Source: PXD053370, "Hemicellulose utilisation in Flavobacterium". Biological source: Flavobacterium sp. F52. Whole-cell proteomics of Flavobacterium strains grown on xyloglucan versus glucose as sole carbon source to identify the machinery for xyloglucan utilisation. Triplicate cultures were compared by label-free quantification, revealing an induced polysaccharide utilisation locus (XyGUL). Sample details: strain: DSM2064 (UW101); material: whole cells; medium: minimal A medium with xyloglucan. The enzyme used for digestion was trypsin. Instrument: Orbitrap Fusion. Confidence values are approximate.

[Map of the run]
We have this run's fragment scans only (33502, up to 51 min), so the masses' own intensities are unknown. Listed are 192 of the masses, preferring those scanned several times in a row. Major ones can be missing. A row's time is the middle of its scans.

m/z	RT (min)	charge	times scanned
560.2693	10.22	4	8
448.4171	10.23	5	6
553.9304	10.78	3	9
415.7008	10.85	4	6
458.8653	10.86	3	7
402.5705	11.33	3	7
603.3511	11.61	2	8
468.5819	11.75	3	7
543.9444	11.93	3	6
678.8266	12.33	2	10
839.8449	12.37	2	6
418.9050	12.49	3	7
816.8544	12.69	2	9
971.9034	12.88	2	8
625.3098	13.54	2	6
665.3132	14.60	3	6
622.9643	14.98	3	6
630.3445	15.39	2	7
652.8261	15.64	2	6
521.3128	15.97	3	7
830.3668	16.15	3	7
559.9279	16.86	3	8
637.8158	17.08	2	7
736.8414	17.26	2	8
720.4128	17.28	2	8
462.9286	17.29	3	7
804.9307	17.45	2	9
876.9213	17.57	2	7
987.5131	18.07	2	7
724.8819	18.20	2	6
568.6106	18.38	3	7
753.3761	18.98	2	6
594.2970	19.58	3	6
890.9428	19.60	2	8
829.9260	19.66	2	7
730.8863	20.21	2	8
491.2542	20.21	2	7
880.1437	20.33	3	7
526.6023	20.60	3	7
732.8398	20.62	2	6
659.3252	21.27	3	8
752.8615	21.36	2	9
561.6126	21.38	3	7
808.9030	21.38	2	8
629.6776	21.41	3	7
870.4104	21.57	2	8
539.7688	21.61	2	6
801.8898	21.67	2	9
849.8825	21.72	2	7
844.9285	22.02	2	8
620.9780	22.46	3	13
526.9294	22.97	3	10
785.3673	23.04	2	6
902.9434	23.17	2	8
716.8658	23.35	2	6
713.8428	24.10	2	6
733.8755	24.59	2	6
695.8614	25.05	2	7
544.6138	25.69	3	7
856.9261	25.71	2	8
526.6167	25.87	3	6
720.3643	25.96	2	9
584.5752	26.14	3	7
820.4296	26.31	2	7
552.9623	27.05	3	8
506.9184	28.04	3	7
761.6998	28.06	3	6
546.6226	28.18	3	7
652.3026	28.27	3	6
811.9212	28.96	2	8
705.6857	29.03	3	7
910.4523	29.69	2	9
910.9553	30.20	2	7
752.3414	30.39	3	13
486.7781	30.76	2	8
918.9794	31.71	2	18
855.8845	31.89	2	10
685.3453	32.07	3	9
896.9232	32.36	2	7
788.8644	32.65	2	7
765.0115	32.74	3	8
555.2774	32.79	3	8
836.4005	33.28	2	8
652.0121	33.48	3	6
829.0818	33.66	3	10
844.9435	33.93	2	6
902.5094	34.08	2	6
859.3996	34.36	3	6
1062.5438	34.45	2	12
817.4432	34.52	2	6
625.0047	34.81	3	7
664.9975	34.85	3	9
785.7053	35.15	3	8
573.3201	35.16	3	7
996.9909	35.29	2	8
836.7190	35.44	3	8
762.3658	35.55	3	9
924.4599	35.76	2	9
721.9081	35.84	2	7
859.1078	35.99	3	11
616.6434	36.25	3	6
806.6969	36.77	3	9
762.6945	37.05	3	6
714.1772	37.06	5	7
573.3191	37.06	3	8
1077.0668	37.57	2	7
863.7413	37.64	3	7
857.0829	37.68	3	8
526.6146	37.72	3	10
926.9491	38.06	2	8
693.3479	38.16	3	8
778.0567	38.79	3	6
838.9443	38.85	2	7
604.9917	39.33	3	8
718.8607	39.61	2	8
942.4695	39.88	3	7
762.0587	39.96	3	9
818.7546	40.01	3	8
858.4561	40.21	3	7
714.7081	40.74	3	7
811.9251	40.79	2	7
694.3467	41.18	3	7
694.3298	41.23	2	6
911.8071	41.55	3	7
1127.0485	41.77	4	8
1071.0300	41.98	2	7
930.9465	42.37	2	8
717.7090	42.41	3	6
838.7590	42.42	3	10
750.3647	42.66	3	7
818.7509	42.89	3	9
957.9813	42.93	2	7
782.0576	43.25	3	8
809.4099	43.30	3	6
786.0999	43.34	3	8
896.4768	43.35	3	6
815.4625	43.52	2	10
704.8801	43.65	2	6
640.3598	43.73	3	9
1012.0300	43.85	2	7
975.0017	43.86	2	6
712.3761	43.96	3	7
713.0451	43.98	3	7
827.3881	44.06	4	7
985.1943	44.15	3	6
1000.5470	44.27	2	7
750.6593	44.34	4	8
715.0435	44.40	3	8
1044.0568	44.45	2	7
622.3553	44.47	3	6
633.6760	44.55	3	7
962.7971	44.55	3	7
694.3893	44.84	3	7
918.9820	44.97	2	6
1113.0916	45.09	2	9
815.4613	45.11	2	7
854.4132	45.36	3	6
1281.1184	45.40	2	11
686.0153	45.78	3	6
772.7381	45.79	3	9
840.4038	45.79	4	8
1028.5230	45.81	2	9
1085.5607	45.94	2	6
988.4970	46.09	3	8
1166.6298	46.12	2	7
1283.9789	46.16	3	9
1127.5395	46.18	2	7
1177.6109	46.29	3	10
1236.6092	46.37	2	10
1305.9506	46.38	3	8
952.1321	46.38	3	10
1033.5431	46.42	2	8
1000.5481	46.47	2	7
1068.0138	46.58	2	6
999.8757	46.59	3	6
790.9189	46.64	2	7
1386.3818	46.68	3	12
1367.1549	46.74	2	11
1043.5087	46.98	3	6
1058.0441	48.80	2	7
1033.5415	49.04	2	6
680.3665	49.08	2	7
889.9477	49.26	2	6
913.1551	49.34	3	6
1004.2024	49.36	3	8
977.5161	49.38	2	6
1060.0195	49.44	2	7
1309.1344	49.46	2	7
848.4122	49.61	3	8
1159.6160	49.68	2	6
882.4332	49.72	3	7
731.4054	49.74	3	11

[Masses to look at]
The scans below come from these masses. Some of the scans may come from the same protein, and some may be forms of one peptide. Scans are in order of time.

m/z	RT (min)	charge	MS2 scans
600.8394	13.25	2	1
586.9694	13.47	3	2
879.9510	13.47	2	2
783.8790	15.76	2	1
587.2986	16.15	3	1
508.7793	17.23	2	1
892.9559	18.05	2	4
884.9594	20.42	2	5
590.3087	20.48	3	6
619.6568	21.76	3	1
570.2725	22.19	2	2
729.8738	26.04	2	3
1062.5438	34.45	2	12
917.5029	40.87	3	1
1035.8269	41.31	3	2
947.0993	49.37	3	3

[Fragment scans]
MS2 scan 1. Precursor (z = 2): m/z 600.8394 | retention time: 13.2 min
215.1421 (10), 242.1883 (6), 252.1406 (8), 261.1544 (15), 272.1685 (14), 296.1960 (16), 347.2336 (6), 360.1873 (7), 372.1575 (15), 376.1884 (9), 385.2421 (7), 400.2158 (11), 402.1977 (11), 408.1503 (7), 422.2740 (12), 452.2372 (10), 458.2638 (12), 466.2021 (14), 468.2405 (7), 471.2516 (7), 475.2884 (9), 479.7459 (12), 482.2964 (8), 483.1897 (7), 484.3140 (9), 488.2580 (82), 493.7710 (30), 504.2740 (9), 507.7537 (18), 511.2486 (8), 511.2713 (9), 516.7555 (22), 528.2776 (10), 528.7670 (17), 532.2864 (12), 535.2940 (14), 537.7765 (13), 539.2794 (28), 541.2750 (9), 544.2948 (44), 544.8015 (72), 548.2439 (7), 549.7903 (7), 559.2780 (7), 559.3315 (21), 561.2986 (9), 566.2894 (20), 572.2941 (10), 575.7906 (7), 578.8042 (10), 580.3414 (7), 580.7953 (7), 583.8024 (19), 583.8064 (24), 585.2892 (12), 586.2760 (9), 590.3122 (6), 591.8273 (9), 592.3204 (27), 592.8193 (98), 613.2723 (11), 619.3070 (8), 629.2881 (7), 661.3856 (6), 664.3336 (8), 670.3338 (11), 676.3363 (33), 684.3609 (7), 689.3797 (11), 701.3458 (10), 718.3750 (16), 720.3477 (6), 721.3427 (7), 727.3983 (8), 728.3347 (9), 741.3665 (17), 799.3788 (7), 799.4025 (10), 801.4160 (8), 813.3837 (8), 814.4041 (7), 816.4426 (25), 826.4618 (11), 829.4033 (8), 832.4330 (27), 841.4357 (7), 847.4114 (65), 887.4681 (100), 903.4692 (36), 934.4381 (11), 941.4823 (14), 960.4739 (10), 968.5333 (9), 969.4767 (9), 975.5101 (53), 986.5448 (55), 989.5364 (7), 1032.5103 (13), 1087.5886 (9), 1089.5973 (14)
Matched peaks:
- b3-H2O, 296.1960
- b4, 385.2421
- internal TVAQ, 400.2158
- y3, 422.2740
- internal AQEH, 466.2021
- y8^2, 493.7710
- y9-H2O^2, 535.2940
- y9^2, 544.2948
- y4, 559.3315
- parent-H2O^2, 591.8273
- parent-NH3^2, 592.3204
- y6-NH3, 799.4025
- y7, 887.4681
- y8-H2O, 968.5333
- y8, 986.5448
- y9, 1087.5886
Sequence: ITVAQEHFKK, 99%
Likely co-fragmented peptide: AVEAGVHAYASK, charge 2, m/z 601.81; its peaks: y4 468.2405, y5 539.2794, b7 664.3336, y6 676.3363, y9 903.4692, b10 969.4767, y10 1032.5103

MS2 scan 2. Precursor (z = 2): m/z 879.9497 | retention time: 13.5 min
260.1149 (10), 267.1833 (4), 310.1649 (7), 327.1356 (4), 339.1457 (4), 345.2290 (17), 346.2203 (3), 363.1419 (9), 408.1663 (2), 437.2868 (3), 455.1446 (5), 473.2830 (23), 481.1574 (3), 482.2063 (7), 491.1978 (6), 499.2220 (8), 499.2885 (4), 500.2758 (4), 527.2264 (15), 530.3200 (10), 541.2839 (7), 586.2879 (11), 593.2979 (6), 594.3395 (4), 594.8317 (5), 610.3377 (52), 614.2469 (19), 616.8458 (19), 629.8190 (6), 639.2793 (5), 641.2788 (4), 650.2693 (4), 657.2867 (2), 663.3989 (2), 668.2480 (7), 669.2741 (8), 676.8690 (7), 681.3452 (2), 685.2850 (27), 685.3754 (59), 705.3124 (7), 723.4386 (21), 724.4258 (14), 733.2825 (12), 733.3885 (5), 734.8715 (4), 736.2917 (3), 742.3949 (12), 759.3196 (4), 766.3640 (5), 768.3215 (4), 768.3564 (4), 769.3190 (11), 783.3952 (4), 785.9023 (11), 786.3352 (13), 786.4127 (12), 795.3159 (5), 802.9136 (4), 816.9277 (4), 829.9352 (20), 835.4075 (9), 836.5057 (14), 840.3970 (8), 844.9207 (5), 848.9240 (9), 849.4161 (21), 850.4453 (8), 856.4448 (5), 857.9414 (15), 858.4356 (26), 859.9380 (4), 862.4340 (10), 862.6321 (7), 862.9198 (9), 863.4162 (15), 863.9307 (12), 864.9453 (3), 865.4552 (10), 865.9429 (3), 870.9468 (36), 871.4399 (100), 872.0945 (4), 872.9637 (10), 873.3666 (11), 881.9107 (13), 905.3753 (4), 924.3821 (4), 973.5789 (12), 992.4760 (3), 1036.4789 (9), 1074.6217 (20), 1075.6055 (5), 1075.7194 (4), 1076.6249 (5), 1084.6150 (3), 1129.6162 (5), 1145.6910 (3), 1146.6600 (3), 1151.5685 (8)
Matched peaks:
- y3, 345.2290
- y4, 473.2830
- a5, 499.2220
- b5, 527.2264
- y5, 610.3377
- b6, 614.2469
- y11^2, 616.8458
- y12-NH3^2, 676.8690
- b7, 685.2850
- y12^2, 685.3754
- y6, 723.4386
- y13-H2O^2, 733.3885
- y13^2, 742.3949
- b8-H2O, 768.3215
- b8-NH3, 769.3190
- y14^2, 785.9023
- b8, 786.3352
- y7, 836.5057
- parent-H2O^2, 870.9468
- parent-NH3^2, 871.4399
- b9-H2O, 905.3753
- y8, 973.5789
- b10, 1036.4789
- y9, 1074.6217
Sequence: TSSNHSATHLLHQGLR, 99%

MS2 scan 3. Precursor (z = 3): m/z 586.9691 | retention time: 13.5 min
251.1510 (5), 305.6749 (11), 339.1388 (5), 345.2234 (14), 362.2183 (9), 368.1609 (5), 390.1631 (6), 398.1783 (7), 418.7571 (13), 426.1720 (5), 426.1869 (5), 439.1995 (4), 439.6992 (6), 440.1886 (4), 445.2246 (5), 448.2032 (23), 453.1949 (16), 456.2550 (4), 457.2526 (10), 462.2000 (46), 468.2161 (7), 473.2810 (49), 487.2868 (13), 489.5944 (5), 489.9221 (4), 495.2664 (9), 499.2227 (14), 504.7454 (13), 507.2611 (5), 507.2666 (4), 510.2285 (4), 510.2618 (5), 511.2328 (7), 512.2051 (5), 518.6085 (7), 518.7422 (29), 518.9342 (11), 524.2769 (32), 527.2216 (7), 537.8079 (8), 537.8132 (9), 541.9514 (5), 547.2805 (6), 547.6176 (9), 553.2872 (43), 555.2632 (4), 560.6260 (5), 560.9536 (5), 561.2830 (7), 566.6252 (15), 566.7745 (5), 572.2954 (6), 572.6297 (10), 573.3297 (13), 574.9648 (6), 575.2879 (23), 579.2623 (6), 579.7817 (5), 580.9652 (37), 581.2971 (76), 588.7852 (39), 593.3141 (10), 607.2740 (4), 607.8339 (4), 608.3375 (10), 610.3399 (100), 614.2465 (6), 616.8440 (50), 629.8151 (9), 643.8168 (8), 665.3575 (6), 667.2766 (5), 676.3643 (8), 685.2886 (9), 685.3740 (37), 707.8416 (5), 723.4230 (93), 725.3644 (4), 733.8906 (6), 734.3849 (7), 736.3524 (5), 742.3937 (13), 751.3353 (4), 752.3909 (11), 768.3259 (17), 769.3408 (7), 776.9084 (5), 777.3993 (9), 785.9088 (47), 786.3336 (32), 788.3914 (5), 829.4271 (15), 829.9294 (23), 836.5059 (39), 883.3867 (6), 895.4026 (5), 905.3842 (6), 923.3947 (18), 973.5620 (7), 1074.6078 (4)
The same neutral mass as scan 2, at another charge and at about the same time. Shared peaks include that scan's y6, y7, y8, y9, y11^2, y12^2, y13^2 and y14^2.
Matched peaks:
- internal HL, 251.1510
- y5^2, 305.6749
- internal SNH, 339.1388
- y3, 345.2234
- y6^2, 362.2183
- b4, 390.1631
- y7^2, 418.7571
- internal SSNH, 426.1720
- b9-H2O^2, 453.1949
- y4-NH3, 456.2550
- b9^2, 462.2000
- y4, 473.2810
- y8^2, 487.2868
- y13^3, 495.2664
- a5, 499.2227
- b10-NH3^2, 510.2285
- b10^2, 518.7422
- y14^3, 524.2769
- b5, 527.2216
- y9^2, 537.8132
- y15^3, 553.2872
- b11-NH3^2, 566.7745
- y10^2, 573.3297
- b11^2, 575.2879
- parent-H2O^3, 580.9652
- parent-NH3^3, 581.2971
- y5-NH3, 593.3141
- y11-H2O^2, 607.8339
- y11-NH3^2, 608.3375
- y5, 610.3399
- b6, 614.2465
- y11^2, 616.8440
- b12^2, 643.8168
- b7-H2O, 667.2766
- y12-H2O^2, 676.3643
- b7, 685.2886
- y12^2, 685.3740
- b13^2, 707.8416
- y6, 723.4230
- b14^2, 736.3524
- y13^2, 742.3937
- b8-H2O, 768.3259
- y14-H2O^2, 776.9084
- y14-NH3^2, 777.3993
- y14^2, 785.9088
- b8, 786.3336
- y15^2, 829.4271
- y15^2 isotope, 829.9294
- y7, 836.5059
- a9, 895.4026
- b9-H2O, 905.3842
- b9, 923.3947
- y8, 973.5620
- y9, 1074.6078
Sequence: TSSNHSATHLLHQGLR, 99%

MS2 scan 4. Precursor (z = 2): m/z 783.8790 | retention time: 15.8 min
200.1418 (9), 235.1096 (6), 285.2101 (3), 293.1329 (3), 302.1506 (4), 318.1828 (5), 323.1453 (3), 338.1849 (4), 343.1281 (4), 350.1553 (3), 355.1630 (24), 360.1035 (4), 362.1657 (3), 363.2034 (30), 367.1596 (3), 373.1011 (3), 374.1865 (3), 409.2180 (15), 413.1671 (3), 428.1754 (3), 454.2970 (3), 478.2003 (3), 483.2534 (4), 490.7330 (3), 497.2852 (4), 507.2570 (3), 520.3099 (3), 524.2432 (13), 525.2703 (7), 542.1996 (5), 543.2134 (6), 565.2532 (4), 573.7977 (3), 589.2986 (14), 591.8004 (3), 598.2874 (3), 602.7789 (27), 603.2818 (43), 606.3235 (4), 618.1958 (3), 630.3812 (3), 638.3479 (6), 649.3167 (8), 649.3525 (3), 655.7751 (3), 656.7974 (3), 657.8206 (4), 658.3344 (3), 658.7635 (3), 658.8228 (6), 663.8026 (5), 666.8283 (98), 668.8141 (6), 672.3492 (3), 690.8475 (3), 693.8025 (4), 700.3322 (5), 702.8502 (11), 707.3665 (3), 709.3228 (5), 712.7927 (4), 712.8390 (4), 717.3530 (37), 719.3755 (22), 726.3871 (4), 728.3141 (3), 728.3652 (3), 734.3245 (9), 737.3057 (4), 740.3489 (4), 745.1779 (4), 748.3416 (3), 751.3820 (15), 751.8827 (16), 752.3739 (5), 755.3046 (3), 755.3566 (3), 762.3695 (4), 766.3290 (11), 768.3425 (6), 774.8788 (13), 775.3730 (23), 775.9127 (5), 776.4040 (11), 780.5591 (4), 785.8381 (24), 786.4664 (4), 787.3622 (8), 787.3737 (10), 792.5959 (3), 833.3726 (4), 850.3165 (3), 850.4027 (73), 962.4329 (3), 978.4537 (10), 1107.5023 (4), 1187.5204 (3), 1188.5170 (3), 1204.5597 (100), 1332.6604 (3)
Matched peaks:
- b2, 235.1096
- internal PEQ, 355.1630
- b3, 363.2034
- y3, 409.2180
- internal KPEQ, 483.2534
- y4, 524.2432
- b5, 589.2986
- y10^2, 602.7789
- y11-H2O^2, 657.8206
- y11^2, 666.8283
- b6-NH3, 700.3322
- b6, 717.3530
- parent-H2O^2, 774.8788
- parent-NH3^2, 775.3730
- y7-NH3, 833.3726
- y7, 850.4027
- y8, 978.4537
- y9, 1107.5023
- y10-NH3, 1187.5204
- y10-NH3 isotope, 1188.5170
- y10, 1204.5597
- y11, 1332.6604
Sequence: YAKPEQPQTDSFR, 99%

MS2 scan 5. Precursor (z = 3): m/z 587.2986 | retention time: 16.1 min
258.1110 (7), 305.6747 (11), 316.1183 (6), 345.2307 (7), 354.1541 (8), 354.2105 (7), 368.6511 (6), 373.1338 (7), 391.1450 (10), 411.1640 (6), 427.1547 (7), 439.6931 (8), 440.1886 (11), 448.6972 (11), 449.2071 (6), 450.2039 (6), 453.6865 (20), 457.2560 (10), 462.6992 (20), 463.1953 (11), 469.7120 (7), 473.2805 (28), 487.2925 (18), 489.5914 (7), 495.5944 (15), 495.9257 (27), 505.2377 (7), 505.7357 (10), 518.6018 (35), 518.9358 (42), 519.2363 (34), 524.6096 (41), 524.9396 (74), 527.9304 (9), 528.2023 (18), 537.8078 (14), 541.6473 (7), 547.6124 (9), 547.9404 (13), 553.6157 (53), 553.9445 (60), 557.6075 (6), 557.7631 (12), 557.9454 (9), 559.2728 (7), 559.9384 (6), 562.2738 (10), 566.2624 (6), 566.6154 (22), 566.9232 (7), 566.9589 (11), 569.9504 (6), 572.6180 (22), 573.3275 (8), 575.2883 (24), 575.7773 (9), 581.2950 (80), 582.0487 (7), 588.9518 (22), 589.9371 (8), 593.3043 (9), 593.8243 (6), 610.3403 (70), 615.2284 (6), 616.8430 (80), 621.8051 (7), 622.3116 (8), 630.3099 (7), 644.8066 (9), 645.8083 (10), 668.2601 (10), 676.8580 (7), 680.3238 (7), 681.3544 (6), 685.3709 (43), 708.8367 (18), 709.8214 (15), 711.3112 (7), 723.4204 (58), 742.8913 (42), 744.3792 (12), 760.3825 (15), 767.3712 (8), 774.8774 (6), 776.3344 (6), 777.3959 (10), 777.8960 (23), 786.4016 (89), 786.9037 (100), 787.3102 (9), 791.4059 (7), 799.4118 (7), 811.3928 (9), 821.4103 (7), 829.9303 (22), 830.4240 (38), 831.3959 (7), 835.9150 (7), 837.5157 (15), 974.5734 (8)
Against scan 3, this peptide measures about 0.99 Da heavier. The peaks in common include scan 3's y5, y5^2, y6, y8^2, y9^2, y10^2, y11^2 and y12^2. Shifted by that mass, divided by the ion's charge: that scan's b4 to 391.1450, b5 to 528.2023, b6 to 615.2284, b8 to 787.3102, b9^2 to 462.6992.
Matched peaks:
- b3-H2O, 258.1110
- y5^2, 305.6747
- y3, 345.2307
- b4-H2O, 373.1338
- b4, 391.1450
- internal N[+0.9840]HSA, 411.1640
- internal SSN[+0.9840]H, 427.1547
- b9-H2O^2, 453.6865
- b9^2, 462.6992
- y4, 473.2805
- y8^2, 487.2925
- y13^3, 495.5944
- y13^3 isotope, 495.9257
- b10^2, 519.2363
- b5, 528.2023
- y9^2, 537.8078
- y15^3, 553.6157
- y10^2, 573.3275
- b11^2, 575.7773
- parent-H2O^3, 581.2950
- y5-NH3, 593.3043
- y5, 610.3403
- b6, 615.2284
- y11^2, 616.8430
- b7-H2O, 668.2601
- y12-NH3^2, 676.8580
- y12^2, 685.3709
- y6, 723.4204
- y13^2, 742.8913
- y14-H2O^2, 777.3959
- y14-NH3^2, 777.8960
- y14^2, 786.4016
- y14^2 isotope, 786.9037
- b8, 787.3102
- y15-NH3^2, 821.4103
- y15^2, 829.9303
Sequence: TSSN[+0.9840]HSATHLLHQGLR, 99%

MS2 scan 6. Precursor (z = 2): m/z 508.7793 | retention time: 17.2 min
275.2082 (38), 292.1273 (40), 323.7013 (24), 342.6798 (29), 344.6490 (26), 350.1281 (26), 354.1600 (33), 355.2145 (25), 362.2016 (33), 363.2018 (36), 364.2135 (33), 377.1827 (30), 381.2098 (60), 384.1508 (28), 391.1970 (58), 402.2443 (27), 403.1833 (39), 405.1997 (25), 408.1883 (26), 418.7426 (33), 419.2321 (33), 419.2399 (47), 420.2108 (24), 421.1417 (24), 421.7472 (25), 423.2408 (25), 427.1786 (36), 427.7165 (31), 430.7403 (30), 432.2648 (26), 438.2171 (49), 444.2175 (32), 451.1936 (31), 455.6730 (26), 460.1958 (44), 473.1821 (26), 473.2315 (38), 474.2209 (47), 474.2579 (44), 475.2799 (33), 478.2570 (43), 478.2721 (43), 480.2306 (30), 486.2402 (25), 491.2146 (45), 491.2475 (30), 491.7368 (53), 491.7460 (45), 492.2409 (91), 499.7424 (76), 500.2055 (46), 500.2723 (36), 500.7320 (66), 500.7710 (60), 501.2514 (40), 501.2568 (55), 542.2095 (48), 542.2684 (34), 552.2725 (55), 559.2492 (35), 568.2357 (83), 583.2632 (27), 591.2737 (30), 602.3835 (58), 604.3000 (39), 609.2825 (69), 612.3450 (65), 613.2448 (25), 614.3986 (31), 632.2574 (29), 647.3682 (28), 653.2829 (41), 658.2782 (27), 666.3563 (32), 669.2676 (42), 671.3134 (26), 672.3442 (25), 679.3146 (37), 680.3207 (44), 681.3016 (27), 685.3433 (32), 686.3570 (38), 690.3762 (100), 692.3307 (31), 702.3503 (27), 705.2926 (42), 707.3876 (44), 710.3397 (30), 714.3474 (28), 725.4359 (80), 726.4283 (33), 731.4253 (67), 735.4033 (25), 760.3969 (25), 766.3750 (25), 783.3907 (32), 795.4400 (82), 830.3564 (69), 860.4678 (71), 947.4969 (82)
Matched peaks:
- b2, 292.1273
- y3, 362.2016
- y4, 475.2799
- b4, 542.2684
- y5, 612.3450
- y6, 725.4359
Sequence: YQLHINTK, 90%

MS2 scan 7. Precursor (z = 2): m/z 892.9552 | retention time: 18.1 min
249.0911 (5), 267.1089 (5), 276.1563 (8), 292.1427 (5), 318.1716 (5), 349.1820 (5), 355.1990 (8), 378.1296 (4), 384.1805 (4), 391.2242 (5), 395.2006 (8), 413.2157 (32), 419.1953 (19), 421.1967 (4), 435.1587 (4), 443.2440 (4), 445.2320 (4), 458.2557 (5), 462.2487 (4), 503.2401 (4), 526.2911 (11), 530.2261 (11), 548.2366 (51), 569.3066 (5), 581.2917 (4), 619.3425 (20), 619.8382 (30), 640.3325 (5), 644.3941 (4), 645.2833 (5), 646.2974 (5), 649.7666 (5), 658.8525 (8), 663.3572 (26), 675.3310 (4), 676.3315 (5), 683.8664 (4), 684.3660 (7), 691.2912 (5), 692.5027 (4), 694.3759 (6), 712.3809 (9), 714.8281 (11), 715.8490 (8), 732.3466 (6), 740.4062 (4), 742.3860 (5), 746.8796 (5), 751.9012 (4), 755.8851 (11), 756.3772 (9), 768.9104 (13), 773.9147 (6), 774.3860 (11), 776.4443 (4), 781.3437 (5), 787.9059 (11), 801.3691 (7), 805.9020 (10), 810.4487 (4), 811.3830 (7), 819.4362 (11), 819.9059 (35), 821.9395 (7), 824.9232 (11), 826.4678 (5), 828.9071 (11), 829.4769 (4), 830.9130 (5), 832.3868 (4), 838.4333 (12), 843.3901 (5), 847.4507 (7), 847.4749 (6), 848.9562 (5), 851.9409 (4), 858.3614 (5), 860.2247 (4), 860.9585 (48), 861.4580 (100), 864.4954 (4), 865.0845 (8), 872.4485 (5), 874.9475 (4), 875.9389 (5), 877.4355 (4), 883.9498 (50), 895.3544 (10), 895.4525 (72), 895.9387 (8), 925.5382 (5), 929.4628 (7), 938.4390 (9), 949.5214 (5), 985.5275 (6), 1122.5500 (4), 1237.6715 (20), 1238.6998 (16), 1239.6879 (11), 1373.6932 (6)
Matched peaks:
- b2, 249.0911
- y2, 276.1563
- b4-CH4SO, 355.1990
- y3-H2O, 395.2006
- y3, 413.2157
- b4, 419.1953
- internal PGVHA, 462.2487
- y4, 526.2911
- b5-H2O, 530.2261
- b5, 548.2366
- b6-CH4SO, 581.2917
- y11^2, 619.3425
- y11^2 isotope, 619.8382
- b6, 645.2833
- y5, 663.3572
- y12^2, 683.8664
- y12^2 isotope, 684.3660
- y13^2, 740.4062
- y14^2, 768.9104
- y6, 776.4443
- b8, 801.3691
- y15-H2O^2, 810.4487
- y15^2, 819.4362
- b15^2, 819.9059
- y7-H2O, 829.4769
- y7, 847.4749
- parent-CH4SO^2, 860.9585
- parent-H2O^2, 883.9498
- b9, 938.4390
- b11, 1122.5500
- y11, 1237.6715
Sequence: M[+15.9949]TGLEPGVHAIHIHEK, 99%

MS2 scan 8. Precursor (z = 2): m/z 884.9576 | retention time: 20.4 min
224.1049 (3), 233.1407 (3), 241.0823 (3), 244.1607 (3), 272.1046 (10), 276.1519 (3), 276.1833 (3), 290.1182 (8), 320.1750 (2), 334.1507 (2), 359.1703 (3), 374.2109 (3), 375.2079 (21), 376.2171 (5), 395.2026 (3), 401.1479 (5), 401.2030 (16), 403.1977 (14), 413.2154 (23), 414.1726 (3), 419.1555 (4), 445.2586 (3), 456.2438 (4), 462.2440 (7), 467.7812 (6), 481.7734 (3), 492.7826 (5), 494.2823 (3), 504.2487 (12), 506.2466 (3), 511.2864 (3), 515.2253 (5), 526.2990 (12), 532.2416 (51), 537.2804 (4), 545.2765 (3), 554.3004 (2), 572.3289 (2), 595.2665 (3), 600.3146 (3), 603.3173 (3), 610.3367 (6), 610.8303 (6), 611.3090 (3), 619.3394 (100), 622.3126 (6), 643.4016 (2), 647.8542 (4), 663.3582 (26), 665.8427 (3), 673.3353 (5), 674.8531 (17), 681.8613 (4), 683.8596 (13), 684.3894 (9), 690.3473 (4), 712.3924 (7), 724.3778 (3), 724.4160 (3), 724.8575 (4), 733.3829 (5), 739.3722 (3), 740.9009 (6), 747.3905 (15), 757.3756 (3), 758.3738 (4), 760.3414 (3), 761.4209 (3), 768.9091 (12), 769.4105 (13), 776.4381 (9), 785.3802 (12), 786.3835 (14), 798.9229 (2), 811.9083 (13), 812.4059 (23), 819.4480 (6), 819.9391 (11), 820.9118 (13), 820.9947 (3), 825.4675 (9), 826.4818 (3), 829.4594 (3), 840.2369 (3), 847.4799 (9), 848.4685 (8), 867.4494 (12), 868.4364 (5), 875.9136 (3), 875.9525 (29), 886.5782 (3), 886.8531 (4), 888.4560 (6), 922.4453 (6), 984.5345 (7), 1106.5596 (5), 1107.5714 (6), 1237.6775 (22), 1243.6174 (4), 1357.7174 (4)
Relative to scan 7, this peptide measures about 16.00 Da lighter. Shared peaks include that scan's y5, y6, y7, y11, y11^2, y12^2, y14^2 and y15^2. Shifted by that mass: that scan's b4 to 403.1977, b5 to 532.2416, b8 to 785.3802, b9 to 922.4453, b11 to 1106.5596.
Matched peaks:
- b3-H2O, 272.1046
- y2, 276.1519
- b3, 290.1182
- a4, 375.2079
- y3-H2O, 395.2026
- internal TGLE, 401.2030
- b4, 403.1977
- y3, 413.2154
- internal PGVHA, 462.2440
- a5, 504.2487
- y4, 526.2990
- b5, 532.2416
- y11-H2O^2, 610.3367
- y11-NH3^2, 610.8303
- y11^2, 619.3394
- b12^2, 622.3126
- y5, 663.3582
- y12-H2O^2, 674.8531
- y12^2, 683.8596
- b14^2, 747.3905
- y14^2, 768.9091
- y14^2 isotope, 769.4105
- y6, 776.4381
- b8, 785.3802
- b15^2, 811.9083
- b15^2 isotope, 812.4059
- y15^2, 819.4480
- y7-H2O, 829.4594
- y7, 847.4799
- parent-H2O^2, 875.9525
- b9, 922.4453
- y8, 984.5345
- b11, 1106.5596
- b11 isotope, 1107.5714
- y11, 1237.6775
- b12, 1243.6174
Sequence: MTGLEPGVHAIHIHEK, 99%

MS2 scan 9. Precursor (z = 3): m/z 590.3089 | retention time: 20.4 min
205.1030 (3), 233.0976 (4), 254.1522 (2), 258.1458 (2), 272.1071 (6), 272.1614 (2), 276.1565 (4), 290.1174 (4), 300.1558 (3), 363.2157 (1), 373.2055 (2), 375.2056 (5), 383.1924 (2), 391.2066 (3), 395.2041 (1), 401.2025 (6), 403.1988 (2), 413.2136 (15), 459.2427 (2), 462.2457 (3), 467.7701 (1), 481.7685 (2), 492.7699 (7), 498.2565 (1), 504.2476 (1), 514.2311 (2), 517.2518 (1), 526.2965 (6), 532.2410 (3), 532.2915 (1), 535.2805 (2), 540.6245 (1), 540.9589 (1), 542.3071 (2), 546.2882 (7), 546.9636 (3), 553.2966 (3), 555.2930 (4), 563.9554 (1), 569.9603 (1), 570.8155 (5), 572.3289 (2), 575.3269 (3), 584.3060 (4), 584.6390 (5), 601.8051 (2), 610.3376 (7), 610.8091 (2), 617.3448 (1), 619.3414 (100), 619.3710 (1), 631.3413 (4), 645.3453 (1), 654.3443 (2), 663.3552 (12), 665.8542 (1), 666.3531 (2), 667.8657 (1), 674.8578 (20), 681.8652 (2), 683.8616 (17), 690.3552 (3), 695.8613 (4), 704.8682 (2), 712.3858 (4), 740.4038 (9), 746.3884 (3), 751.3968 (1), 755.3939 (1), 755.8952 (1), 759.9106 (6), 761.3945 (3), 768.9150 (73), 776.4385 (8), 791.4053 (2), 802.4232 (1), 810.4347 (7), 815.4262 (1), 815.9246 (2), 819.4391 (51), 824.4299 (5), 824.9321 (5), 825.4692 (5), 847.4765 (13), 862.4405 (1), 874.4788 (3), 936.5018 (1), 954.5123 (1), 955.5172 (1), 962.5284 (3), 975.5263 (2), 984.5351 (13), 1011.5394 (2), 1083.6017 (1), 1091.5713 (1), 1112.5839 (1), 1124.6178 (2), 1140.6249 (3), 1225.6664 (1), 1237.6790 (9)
Same neutral mass as scan 8, in a different charge state and at about the same time. The peaks in common include scan 8's y6, y7, y8, y11, y11^2, y12^2, y14^2 and y15^2.
Matched peaks:
- a2, 205.1030
- b2, 233.0976
- y2-H2O, 258.1458
- b3-H2O, 272.1071
- internal TGL, 272.1614
- y2, 276.1565
- b3, 290.1174
- internal GLE, 300.1558
- a4, 375.2056
- internal EPGV, 383.1924
- internal PGVH, 391.2066
- y3-H2O, 395.2041
- internal TGLE, 401.2025
- b4, 403.1988
- y3, 413.2136
- internal HAIH, 459.2427
- internal PGVHA, 462.2457
- y8^2, 492.7699
- a5, 504.2476
- b5-H2O, 514.2311
- internal HIHE, 517.2518
- y4, 526.2965
- b5, 532.2410
- y9^2, 542.3071
- y10^2, 570.8155
- internal PGVHAI, 575.3269
- parent-H2O^3, 584.3060
- parent-NH3^3, 584.6390
- y11-H2O^2, 610.3376
- y11^2, 619.3414
- y5-H2O, 645.3453
- y5, 663.3552
- y12-H2O^2, 674.8578
- y12^2, 683.8616
- y13^2, 740.4038
- y14-H2O^2, 759.9106
- y14^2, 768.9150
- y6, 776.4385
- y15-H2O^2, 810.4347
- y15^2, 819.4391
- y7, 847.4765
- y8, 984.5351
- y9, 1083.6017
- y10, 1140.6249
- y11, 1237.6790
Sequence: MTGLEPGVHAIHIHEK, 99%

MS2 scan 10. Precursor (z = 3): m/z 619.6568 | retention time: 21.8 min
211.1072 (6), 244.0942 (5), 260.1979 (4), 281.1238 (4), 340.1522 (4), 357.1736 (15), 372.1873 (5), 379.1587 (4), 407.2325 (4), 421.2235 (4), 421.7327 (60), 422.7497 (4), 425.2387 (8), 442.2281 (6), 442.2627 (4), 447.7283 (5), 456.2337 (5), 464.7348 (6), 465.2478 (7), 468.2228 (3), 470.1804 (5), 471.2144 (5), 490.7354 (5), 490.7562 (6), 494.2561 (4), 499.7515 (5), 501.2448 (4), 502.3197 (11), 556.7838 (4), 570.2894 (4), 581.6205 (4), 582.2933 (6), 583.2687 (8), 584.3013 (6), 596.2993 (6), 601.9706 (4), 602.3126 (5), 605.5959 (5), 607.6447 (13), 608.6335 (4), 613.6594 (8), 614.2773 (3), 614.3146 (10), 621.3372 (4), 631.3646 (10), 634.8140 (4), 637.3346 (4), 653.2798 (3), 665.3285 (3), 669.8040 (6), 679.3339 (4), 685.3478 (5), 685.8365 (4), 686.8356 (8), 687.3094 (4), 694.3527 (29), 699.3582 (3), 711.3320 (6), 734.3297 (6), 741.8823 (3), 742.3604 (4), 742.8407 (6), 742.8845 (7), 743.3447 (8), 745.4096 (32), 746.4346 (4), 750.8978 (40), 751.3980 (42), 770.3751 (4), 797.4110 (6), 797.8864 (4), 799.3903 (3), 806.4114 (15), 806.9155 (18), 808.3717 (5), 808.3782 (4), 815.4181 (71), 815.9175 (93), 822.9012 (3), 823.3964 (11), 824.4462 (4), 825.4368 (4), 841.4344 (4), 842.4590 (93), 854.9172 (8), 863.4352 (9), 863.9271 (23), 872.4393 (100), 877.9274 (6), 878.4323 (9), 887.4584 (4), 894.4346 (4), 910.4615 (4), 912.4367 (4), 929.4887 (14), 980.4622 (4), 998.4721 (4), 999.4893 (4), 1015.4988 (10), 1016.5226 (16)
Matched peaks:
- b2-NH3, 211.1072
- internal NE, 244.0942
- y2, 260.1979
- b3-NH3, 340.1522
- b3, 357.1736
- internal NKE, 372.1873
- b7^2, 421.2235
- y7^2, 421.7327
- b8-NH3^2, 456.2337
- b8^2, 464.7348
- y8^2, 465.2478
- internal NELN, 471.2144
- y4, 502.3197
- b10^2, 556.7838
- internal PNEEL, 583.2687
- b5, 584.3013
- parent-H2O^3, 613.6594
- y5, 631.3646
- y11^2, 637.3346
- b12-NH3^2, 669.8040
- y12-H2O^2, 685.3478
- y12-NH3^2, 685.8365
- y12^2, 694.3527
- b13-NH3^2, 734.3297
- y13-H2O^2, 741.8823
- b13^2, 742.8407
- b13^2 isotope, 743.3447
- y6, 745.4096
- y13^2, 750.8978
- y13^2 isotope, 751.3980
- b14^2, 799.3903
- y14-H2O^2, 806.4114
- y14-NH3^2, 806.9155
- y14^2, 815.4181
- y14^2 isotope, 815.9175
- y7-H2O, 824.4462
- y7-NH3, 825.4368
- b7, 841.4344
- y7, 842.4590
- y15-H2O^2, 863.4352
- y15-NH3^2, 863.9271
- y15^2, 872.4393
- b8-H2O, 910.4615
- y8, 929.4887
- b9-NH3, 998.4721
- y9-NH3, 999.4893
- b9, 1015.4988
- y9, 1016.5226
Sequence: INELNKESSPNEELIK, 99%

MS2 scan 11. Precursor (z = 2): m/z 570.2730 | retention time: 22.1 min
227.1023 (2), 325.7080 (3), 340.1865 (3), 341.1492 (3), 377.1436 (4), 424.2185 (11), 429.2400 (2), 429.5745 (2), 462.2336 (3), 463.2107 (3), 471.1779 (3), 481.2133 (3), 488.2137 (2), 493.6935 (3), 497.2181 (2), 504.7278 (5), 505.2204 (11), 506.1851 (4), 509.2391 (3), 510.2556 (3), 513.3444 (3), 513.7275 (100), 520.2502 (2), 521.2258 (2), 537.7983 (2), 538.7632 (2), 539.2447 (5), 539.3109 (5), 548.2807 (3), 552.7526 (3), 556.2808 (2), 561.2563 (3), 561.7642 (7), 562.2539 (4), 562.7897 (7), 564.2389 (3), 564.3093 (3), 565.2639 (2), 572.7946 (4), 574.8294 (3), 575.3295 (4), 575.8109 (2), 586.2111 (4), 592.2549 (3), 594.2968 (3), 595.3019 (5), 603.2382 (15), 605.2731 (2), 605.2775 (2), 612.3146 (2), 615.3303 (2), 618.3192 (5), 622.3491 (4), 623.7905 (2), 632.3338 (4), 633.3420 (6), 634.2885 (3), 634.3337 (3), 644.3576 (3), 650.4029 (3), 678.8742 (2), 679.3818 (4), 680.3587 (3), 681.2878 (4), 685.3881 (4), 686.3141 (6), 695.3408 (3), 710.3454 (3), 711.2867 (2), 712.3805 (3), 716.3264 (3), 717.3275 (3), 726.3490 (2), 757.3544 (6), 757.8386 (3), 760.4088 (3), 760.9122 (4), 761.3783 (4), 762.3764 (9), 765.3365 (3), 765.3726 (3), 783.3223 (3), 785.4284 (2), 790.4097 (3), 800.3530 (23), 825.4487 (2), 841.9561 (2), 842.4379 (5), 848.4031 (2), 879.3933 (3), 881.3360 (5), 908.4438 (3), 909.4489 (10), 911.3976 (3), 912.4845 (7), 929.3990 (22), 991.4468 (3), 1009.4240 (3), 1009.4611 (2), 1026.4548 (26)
Matched peaks:
- internal PE, 227.1023
- b3, 340.1865
- internal NFD, 377.1436
- y3, 424.2185
- internal PENF, 488.2137
- y8-H2O^2, 504.7278
- y8-NH3^2, 505.2204
- internal ENFD, 506.1851
- y8^2, 513.7275
- y4, 539.2447
- parent-NH3^2, 561.7642
- internal PENFD, 603.2382
- y5, 686.3141
- b6, 716.3264
- y6-NH3, 783.3223
- y6, 800.3530
- b7, 879.3933
- y7-H2O, 911.3976
- y7, 929.3990
- y8-NH3, 1009.4240
- y8, 1026.4548
Sequence: IPENFDYNK, 99%
Likely co-fragmented peptide: TQFEGLESAR, charge 2, m/z 569.28; its peaks: y4 462.2336, y6 632.3338, y7 761.3783, y8 908.4438

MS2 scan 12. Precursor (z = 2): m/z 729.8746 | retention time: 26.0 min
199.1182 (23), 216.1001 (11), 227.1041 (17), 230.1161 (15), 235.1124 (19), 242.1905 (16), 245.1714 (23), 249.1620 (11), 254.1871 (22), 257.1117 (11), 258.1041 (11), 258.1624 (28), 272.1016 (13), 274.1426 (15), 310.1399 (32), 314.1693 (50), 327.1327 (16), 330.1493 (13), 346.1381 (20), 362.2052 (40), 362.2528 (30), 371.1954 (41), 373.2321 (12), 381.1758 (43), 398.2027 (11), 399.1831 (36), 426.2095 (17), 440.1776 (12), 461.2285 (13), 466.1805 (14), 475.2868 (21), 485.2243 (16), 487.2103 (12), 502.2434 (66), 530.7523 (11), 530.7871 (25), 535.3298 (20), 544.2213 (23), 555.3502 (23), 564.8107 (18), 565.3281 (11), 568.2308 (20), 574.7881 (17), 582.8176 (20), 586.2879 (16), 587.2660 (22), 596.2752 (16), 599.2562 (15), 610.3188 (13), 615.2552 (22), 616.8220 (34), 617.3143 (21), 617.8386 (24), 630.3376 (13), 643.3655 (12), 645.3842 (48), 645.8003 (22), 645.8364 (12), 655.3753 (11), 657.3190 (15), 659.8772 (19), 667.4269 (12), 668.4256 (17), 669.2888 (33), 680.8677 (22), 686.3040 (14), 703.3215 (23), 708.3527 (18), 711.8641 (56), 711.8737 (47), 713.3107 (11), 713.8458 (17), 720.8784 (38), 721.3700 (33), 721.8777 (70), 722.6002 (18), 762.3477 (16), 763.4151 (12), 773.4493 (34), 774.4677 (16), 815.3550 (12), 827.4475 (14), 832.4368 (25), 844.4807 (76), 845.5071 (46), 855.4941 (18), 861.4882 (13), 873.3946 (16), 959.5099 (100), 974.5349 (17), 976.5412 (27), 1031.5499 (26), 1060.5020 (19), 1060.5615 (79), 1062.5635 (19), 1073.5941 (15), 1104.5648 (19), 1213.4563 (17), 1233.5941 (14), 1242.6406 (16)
Matched peaks:
- a3, 274.1426
- y3, 362.2052
- b4-H2O, 381.1758
- b4, 399.1831
- y4, 475.2868
- y10^2, 530.7871
- a6, 587.2660
- b6, 615.2552
- y6, 645.3842
- b7, 686.3040
- parent-H2O^2, 720.8784
- parent-NH3^2, 721.3700
- y7, 773.4493
- y8-NH3, 827.4475
- y8, 844.4807
- y9, 959.5099
- y10, 1060.5615
Sequence: AETPTDAQGLLSQK, 95%

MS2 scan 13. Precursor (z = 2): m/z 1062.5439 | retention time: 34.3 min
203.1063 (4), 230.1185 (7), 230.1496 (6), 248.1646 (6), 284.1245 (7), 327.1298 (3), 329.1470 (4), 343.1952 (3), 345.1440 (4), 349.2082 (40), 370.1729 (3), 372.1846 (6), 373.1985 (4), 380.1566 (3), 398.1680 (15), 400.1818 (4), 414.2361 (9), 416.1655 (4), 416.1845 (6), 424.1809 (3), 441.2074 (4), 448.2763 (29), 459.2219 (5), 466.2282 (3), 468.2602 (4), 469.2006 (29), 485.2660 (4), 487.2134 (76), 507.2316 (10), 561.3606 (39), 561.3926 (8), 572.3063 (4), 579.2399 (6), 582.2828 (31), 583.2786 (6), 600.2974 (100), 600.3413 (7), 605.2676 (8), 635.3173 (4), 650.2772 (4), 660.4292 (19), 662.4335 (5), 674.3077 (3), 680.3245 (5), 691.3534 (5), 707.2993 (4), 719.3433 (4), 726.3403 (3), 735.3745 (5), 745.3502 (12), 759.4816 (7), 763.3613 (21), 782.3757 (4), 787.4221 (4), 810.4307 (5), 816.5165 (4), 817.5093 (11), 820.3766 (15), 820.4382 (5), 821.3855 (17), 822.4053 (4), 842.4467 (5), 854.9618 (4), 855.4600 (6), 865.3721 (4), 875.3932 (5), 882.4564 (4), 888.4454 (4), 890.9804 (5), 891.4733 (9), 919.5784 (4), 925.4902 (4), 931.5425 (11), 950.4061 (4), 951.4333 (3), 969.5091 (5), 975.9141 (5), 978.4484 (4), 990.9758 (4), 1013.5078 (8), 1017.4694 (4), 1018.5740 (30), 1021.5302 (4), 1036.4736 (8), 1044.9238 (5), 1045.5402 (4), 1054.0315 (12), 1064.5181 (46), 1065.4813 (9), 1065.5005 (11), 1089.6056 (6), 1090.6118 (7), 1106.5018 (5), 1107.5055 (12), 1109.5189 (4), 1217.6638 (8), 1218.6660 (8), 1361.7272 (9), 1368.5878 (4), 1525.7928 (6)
Matched peaks: none
Sequence: none found
Some peaks fit a peptide that may have been co-isolated: DAASAAIYGSQASNGVVLVTTK, charge 2, m/z 1062.04; its peaks: y3 349.2082, y4 448.2763, b6 487.2134, y5 561.3606, b7 600.2974, y6 660.4292, b8 763.3613, y8 816.5165

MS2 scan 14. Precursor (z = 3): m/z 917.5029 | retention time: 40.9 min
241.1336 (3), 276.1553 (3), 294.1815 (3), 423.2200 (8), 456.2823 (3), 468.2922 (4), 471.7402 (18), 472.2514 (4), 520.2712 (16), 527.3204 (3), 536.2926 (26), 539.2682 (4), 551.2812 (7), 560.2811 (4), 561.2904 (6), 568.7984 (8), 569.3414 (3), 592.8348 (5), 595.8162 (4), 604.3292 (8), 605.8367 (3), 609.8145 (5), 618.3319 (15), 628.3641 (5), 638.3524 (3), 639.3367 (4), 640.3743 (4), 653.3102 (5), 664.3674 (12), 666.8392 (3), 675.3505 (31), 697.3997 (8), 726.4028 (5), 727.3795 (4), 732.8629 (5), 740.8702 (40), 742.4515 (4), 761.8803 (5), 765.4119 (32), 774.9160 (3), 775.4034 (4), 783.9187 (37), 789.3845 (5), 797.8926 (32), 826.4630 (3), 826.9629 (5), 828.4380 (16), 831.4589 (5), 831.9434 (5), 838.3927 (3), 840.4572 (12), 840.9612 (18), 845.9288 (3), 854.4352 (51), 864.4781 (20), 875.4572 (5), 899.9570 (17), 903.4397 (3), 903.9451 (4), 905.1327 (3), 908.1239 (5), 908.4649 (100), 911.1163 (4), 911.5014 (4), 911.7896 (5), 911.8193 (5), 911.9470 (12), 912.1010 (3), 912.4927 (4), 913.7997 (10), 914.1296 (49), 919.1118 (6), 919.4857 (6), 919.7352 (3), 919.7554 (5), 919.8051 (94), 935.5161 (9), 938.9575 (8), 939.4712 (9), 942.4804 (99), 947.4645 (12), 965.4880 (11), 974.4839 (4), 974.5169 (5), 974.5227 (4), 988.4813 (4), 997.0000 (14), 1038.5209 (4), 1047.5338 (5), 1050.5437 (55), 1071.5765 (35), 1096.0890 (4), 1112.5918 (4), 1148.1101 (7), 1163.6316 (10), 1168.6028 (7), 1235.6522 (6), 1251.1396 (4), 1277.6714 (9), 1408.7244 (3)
Matched peaks:
- b5, 456.2823
- b6, 527.3204
- y10^2, 536.2926
- y11^2, 592.8348
- b12^2, 605.8367
- b7, 628.3641
- b14^2, 726.4028
- b15-H2O^2, 774.9160
- b15-NH3^2, 775.4034
- b15^2, 783.9187
- b16-H2O^2, 831.4589
- b16-NH3^2, 831.9434
- b16^2, 840.4572
- b16^2 isotope, 840.9612
- y8, 875.4572
- parent-H2O^3, 911.5014
- parent-NH3^3, 911.8193
- y9, 974.5227
- y10, 1071.5765
- y20^2, 1112.5918
- y21^2, 1148.1101
Sequence: LTGAIATIKPDEIQDLPVSNLGESLR, 90%

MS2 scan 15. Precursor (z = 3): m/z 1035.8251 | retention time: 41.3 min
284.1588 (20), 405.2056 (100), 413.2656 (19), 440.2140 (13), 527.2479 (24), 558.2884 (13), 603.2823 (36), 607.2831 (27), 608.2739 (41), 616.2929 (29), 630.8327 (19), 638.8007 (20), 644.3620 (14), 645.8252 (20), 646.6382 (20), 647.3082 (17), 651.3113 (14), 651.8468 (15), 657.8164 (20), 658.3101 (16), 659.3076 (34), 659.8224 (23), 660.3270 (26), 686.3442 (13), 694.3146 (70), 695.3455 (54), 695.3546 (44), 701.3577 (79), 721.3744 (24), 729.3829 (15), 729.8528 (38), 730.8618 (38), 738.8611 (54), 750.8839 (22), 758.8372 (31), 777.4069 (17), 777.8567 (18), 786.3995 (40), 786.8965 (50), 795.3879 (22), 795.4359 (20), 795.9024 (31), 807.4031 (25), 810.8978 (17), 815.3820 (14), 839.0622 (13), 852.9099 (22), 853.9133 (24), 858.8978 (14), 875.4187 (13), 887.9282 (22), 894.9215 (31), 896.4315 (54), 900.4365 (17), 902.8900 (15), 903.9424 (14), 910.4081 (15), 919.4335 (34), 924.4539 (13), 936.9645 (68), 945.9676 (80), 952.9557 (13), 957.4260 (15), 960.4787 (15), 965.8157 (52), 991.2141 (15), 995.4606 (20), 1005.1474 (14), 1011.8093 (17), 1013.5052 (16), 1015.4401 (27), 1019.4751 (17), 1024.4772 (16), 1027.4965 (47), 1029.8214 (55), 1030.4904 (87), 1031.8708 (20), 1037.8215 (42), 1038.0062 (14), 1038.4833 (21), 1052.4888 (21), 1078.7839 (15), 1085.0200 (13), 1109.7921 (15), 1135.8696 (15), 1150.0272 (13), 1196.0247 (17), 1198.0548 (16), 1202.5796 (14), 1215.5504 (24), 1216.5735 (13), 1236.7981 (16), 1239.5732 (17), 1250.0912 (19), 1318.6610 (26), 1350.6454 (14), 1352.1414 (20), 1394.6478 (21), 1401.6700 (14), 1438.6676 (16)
Matched peaks:
- y4, 405.2056
- b11^2, 603.2823
- y6, 607.2831
- y12^2, 608.2739
- b12-NH3^2, 651.3113
- y13^2, 657.8164
- b12^2, 659.8224
- b12^2 isotope, 660.3270
- b13-H2O^2, 686.3442
- y7, 694.3146
- b13^2, 695.3455
- b6, 701.3577
- b14-H2O^2, 729.8528
- b14^2, 738.8611
- y15^2, 758.8372
- b15-H2O^2, 786.3995
- b15-NH3^2, 786.8965
- y8, 807.4031
- y16^2, 815.3820
- b16^2, 852.9099
- y17^2, 858.8978
- b17-NH3^2, 887.9282
- b17^2, 896.4315
- b8, 919.4335
- b18-H2O^2, 936.9645
- b18^2, 945.9676
- y10, 995.4606
- b19^2, 1027.4965
- parent-H2O^3, 1029.8214
- y11, 1052.4888
- y22-H2O^2, 1085.0200
- b22^2, 1150.0272
- b23-NH3^2, 1198.0548
- y12, 1215.5504
- b24^2, 1250.0912
- b12, 1318.6610
- b27^2, 1394.6478
Sequence: LKEQMASMTANIASLN[+0.9840]SVYGGMLSAMSNKG, 95%

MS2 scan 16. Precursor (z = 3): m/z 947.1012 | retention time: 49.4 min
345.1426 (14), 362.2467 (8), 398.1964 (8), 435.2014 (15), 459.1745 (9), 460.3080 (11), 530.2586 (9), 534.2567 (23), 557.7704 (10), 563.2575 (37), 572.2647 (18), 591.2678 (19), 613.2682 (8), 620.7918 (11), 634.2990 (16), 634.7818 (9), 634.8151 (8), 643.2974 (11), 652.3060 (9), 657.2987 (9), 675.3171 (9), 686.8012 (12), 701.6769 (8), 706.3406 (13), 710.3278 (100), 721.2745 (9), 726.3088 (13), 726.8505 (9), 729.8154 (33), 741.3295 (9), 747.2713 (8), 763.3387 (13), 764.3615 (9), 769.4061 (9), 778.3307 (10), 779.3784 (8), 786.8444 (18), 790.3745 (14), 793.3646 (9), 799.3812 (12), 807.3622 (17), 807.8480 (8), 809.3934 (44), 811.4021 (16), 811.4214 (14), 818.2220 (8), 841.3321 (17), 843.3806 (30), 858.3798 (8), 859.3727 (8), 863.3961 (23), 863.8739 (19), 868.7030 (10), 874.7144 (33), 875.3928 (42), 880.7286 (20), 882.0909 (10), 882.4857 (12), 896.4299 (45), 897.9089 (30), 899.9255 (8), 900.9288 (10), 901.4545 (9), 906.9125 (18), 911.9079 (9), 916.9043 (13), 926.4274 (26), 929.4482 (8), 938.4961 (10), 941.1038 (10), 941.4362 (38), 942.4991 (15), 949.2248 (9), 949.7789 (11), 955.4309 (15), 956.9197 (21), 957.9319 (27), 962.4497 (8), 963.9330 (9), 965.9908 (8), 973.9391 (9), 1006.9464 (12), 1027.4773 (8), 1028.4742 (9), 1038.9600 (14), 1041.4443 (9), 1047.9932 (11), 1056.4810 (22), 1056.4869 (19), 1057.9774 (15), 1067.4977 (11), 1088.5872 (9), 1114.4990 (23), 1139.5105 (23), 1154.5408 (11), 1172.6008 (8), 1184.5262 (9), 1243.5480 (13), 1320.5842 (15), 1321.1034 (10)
Matched peaks:
- internal SQE, 345.1426
- y3, 435.2014
- b5-H2O, 530.2586
- y4, 563.2575
- y10-H2O^2, 613.2682
- y5, 710.3278
- internal PSYSQY, 726.3088
- y12^2, 729.8154
- y13-NH3^2, 778.3307
- y13^2, 786.8444
- y6, 809.3934
- y14^2, 843.3806
- y7, 896.4299
- y15^2, 899.9255
- b8, 926.4274
- parent-H2O^3, 941.1038
- parent-NH3^3, 941.4362
- y8, 1027.4773
- y8 isotope, 1028.4742
- y17^2, 1038.9600
- b9, 1041.4443
- y9, 1114.4990
- b10, 1154.5408
- y10, 1243.5480
Sequence: TVPSYSQYDILNSQESMSVFQEMR, 99%

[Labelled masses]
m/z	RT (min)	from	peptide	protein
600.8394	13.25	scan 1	ITVAQEHFKK	-
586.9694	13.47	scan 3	TSSNHSATHLLHQGLR	-
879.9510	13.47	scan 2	TSSNHSATHLLHQGLR	-
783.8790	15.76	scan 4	YAKPEQPQTDSFR	-
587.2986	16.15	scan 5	TSSN[+0.9840]HSATHLLHQGLR	-
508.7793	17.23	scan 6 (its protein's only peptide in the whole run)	YQLHINTK	DUF4249 domain-containing protein (A0ABY0L8Z7) (rests on one peptide)
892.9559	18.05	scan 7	M[+15.9949]TGLEPGVHAIHIHEK	-
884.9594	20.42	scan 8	MTGLEPGVHAIHIHEK	-
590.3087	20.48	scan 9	MTGLEPGVHAIHIHEK	-
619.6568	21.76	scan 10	INELNKESSPNEELIK	-
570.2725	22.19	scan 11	IPENFDYNK	-
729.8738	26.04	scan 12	AETPTDAQGLLSQK	GldL (A0A1G5KD82)
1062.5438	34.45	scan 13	unlabelled	-
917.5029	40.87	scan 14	LTGAIATIKPDEIQDLPVSNLGESLR	-
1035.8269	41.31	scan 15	LKEQMASMTANIASLN[+0.9840]SVYGGMLSAMSNKG	GldL (A0A1G5KD82)
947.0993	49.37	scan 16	TVPSYSQYDILNSQESMSVFQEMR	-

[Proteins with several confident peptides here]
- Scans 12 and 15: 2 peptides of GldL (BB050_00768, A0A1G5KD82, Flavobacterium anhuiense). These scans cover residues 86-99 and 186-215 of its 215 residues.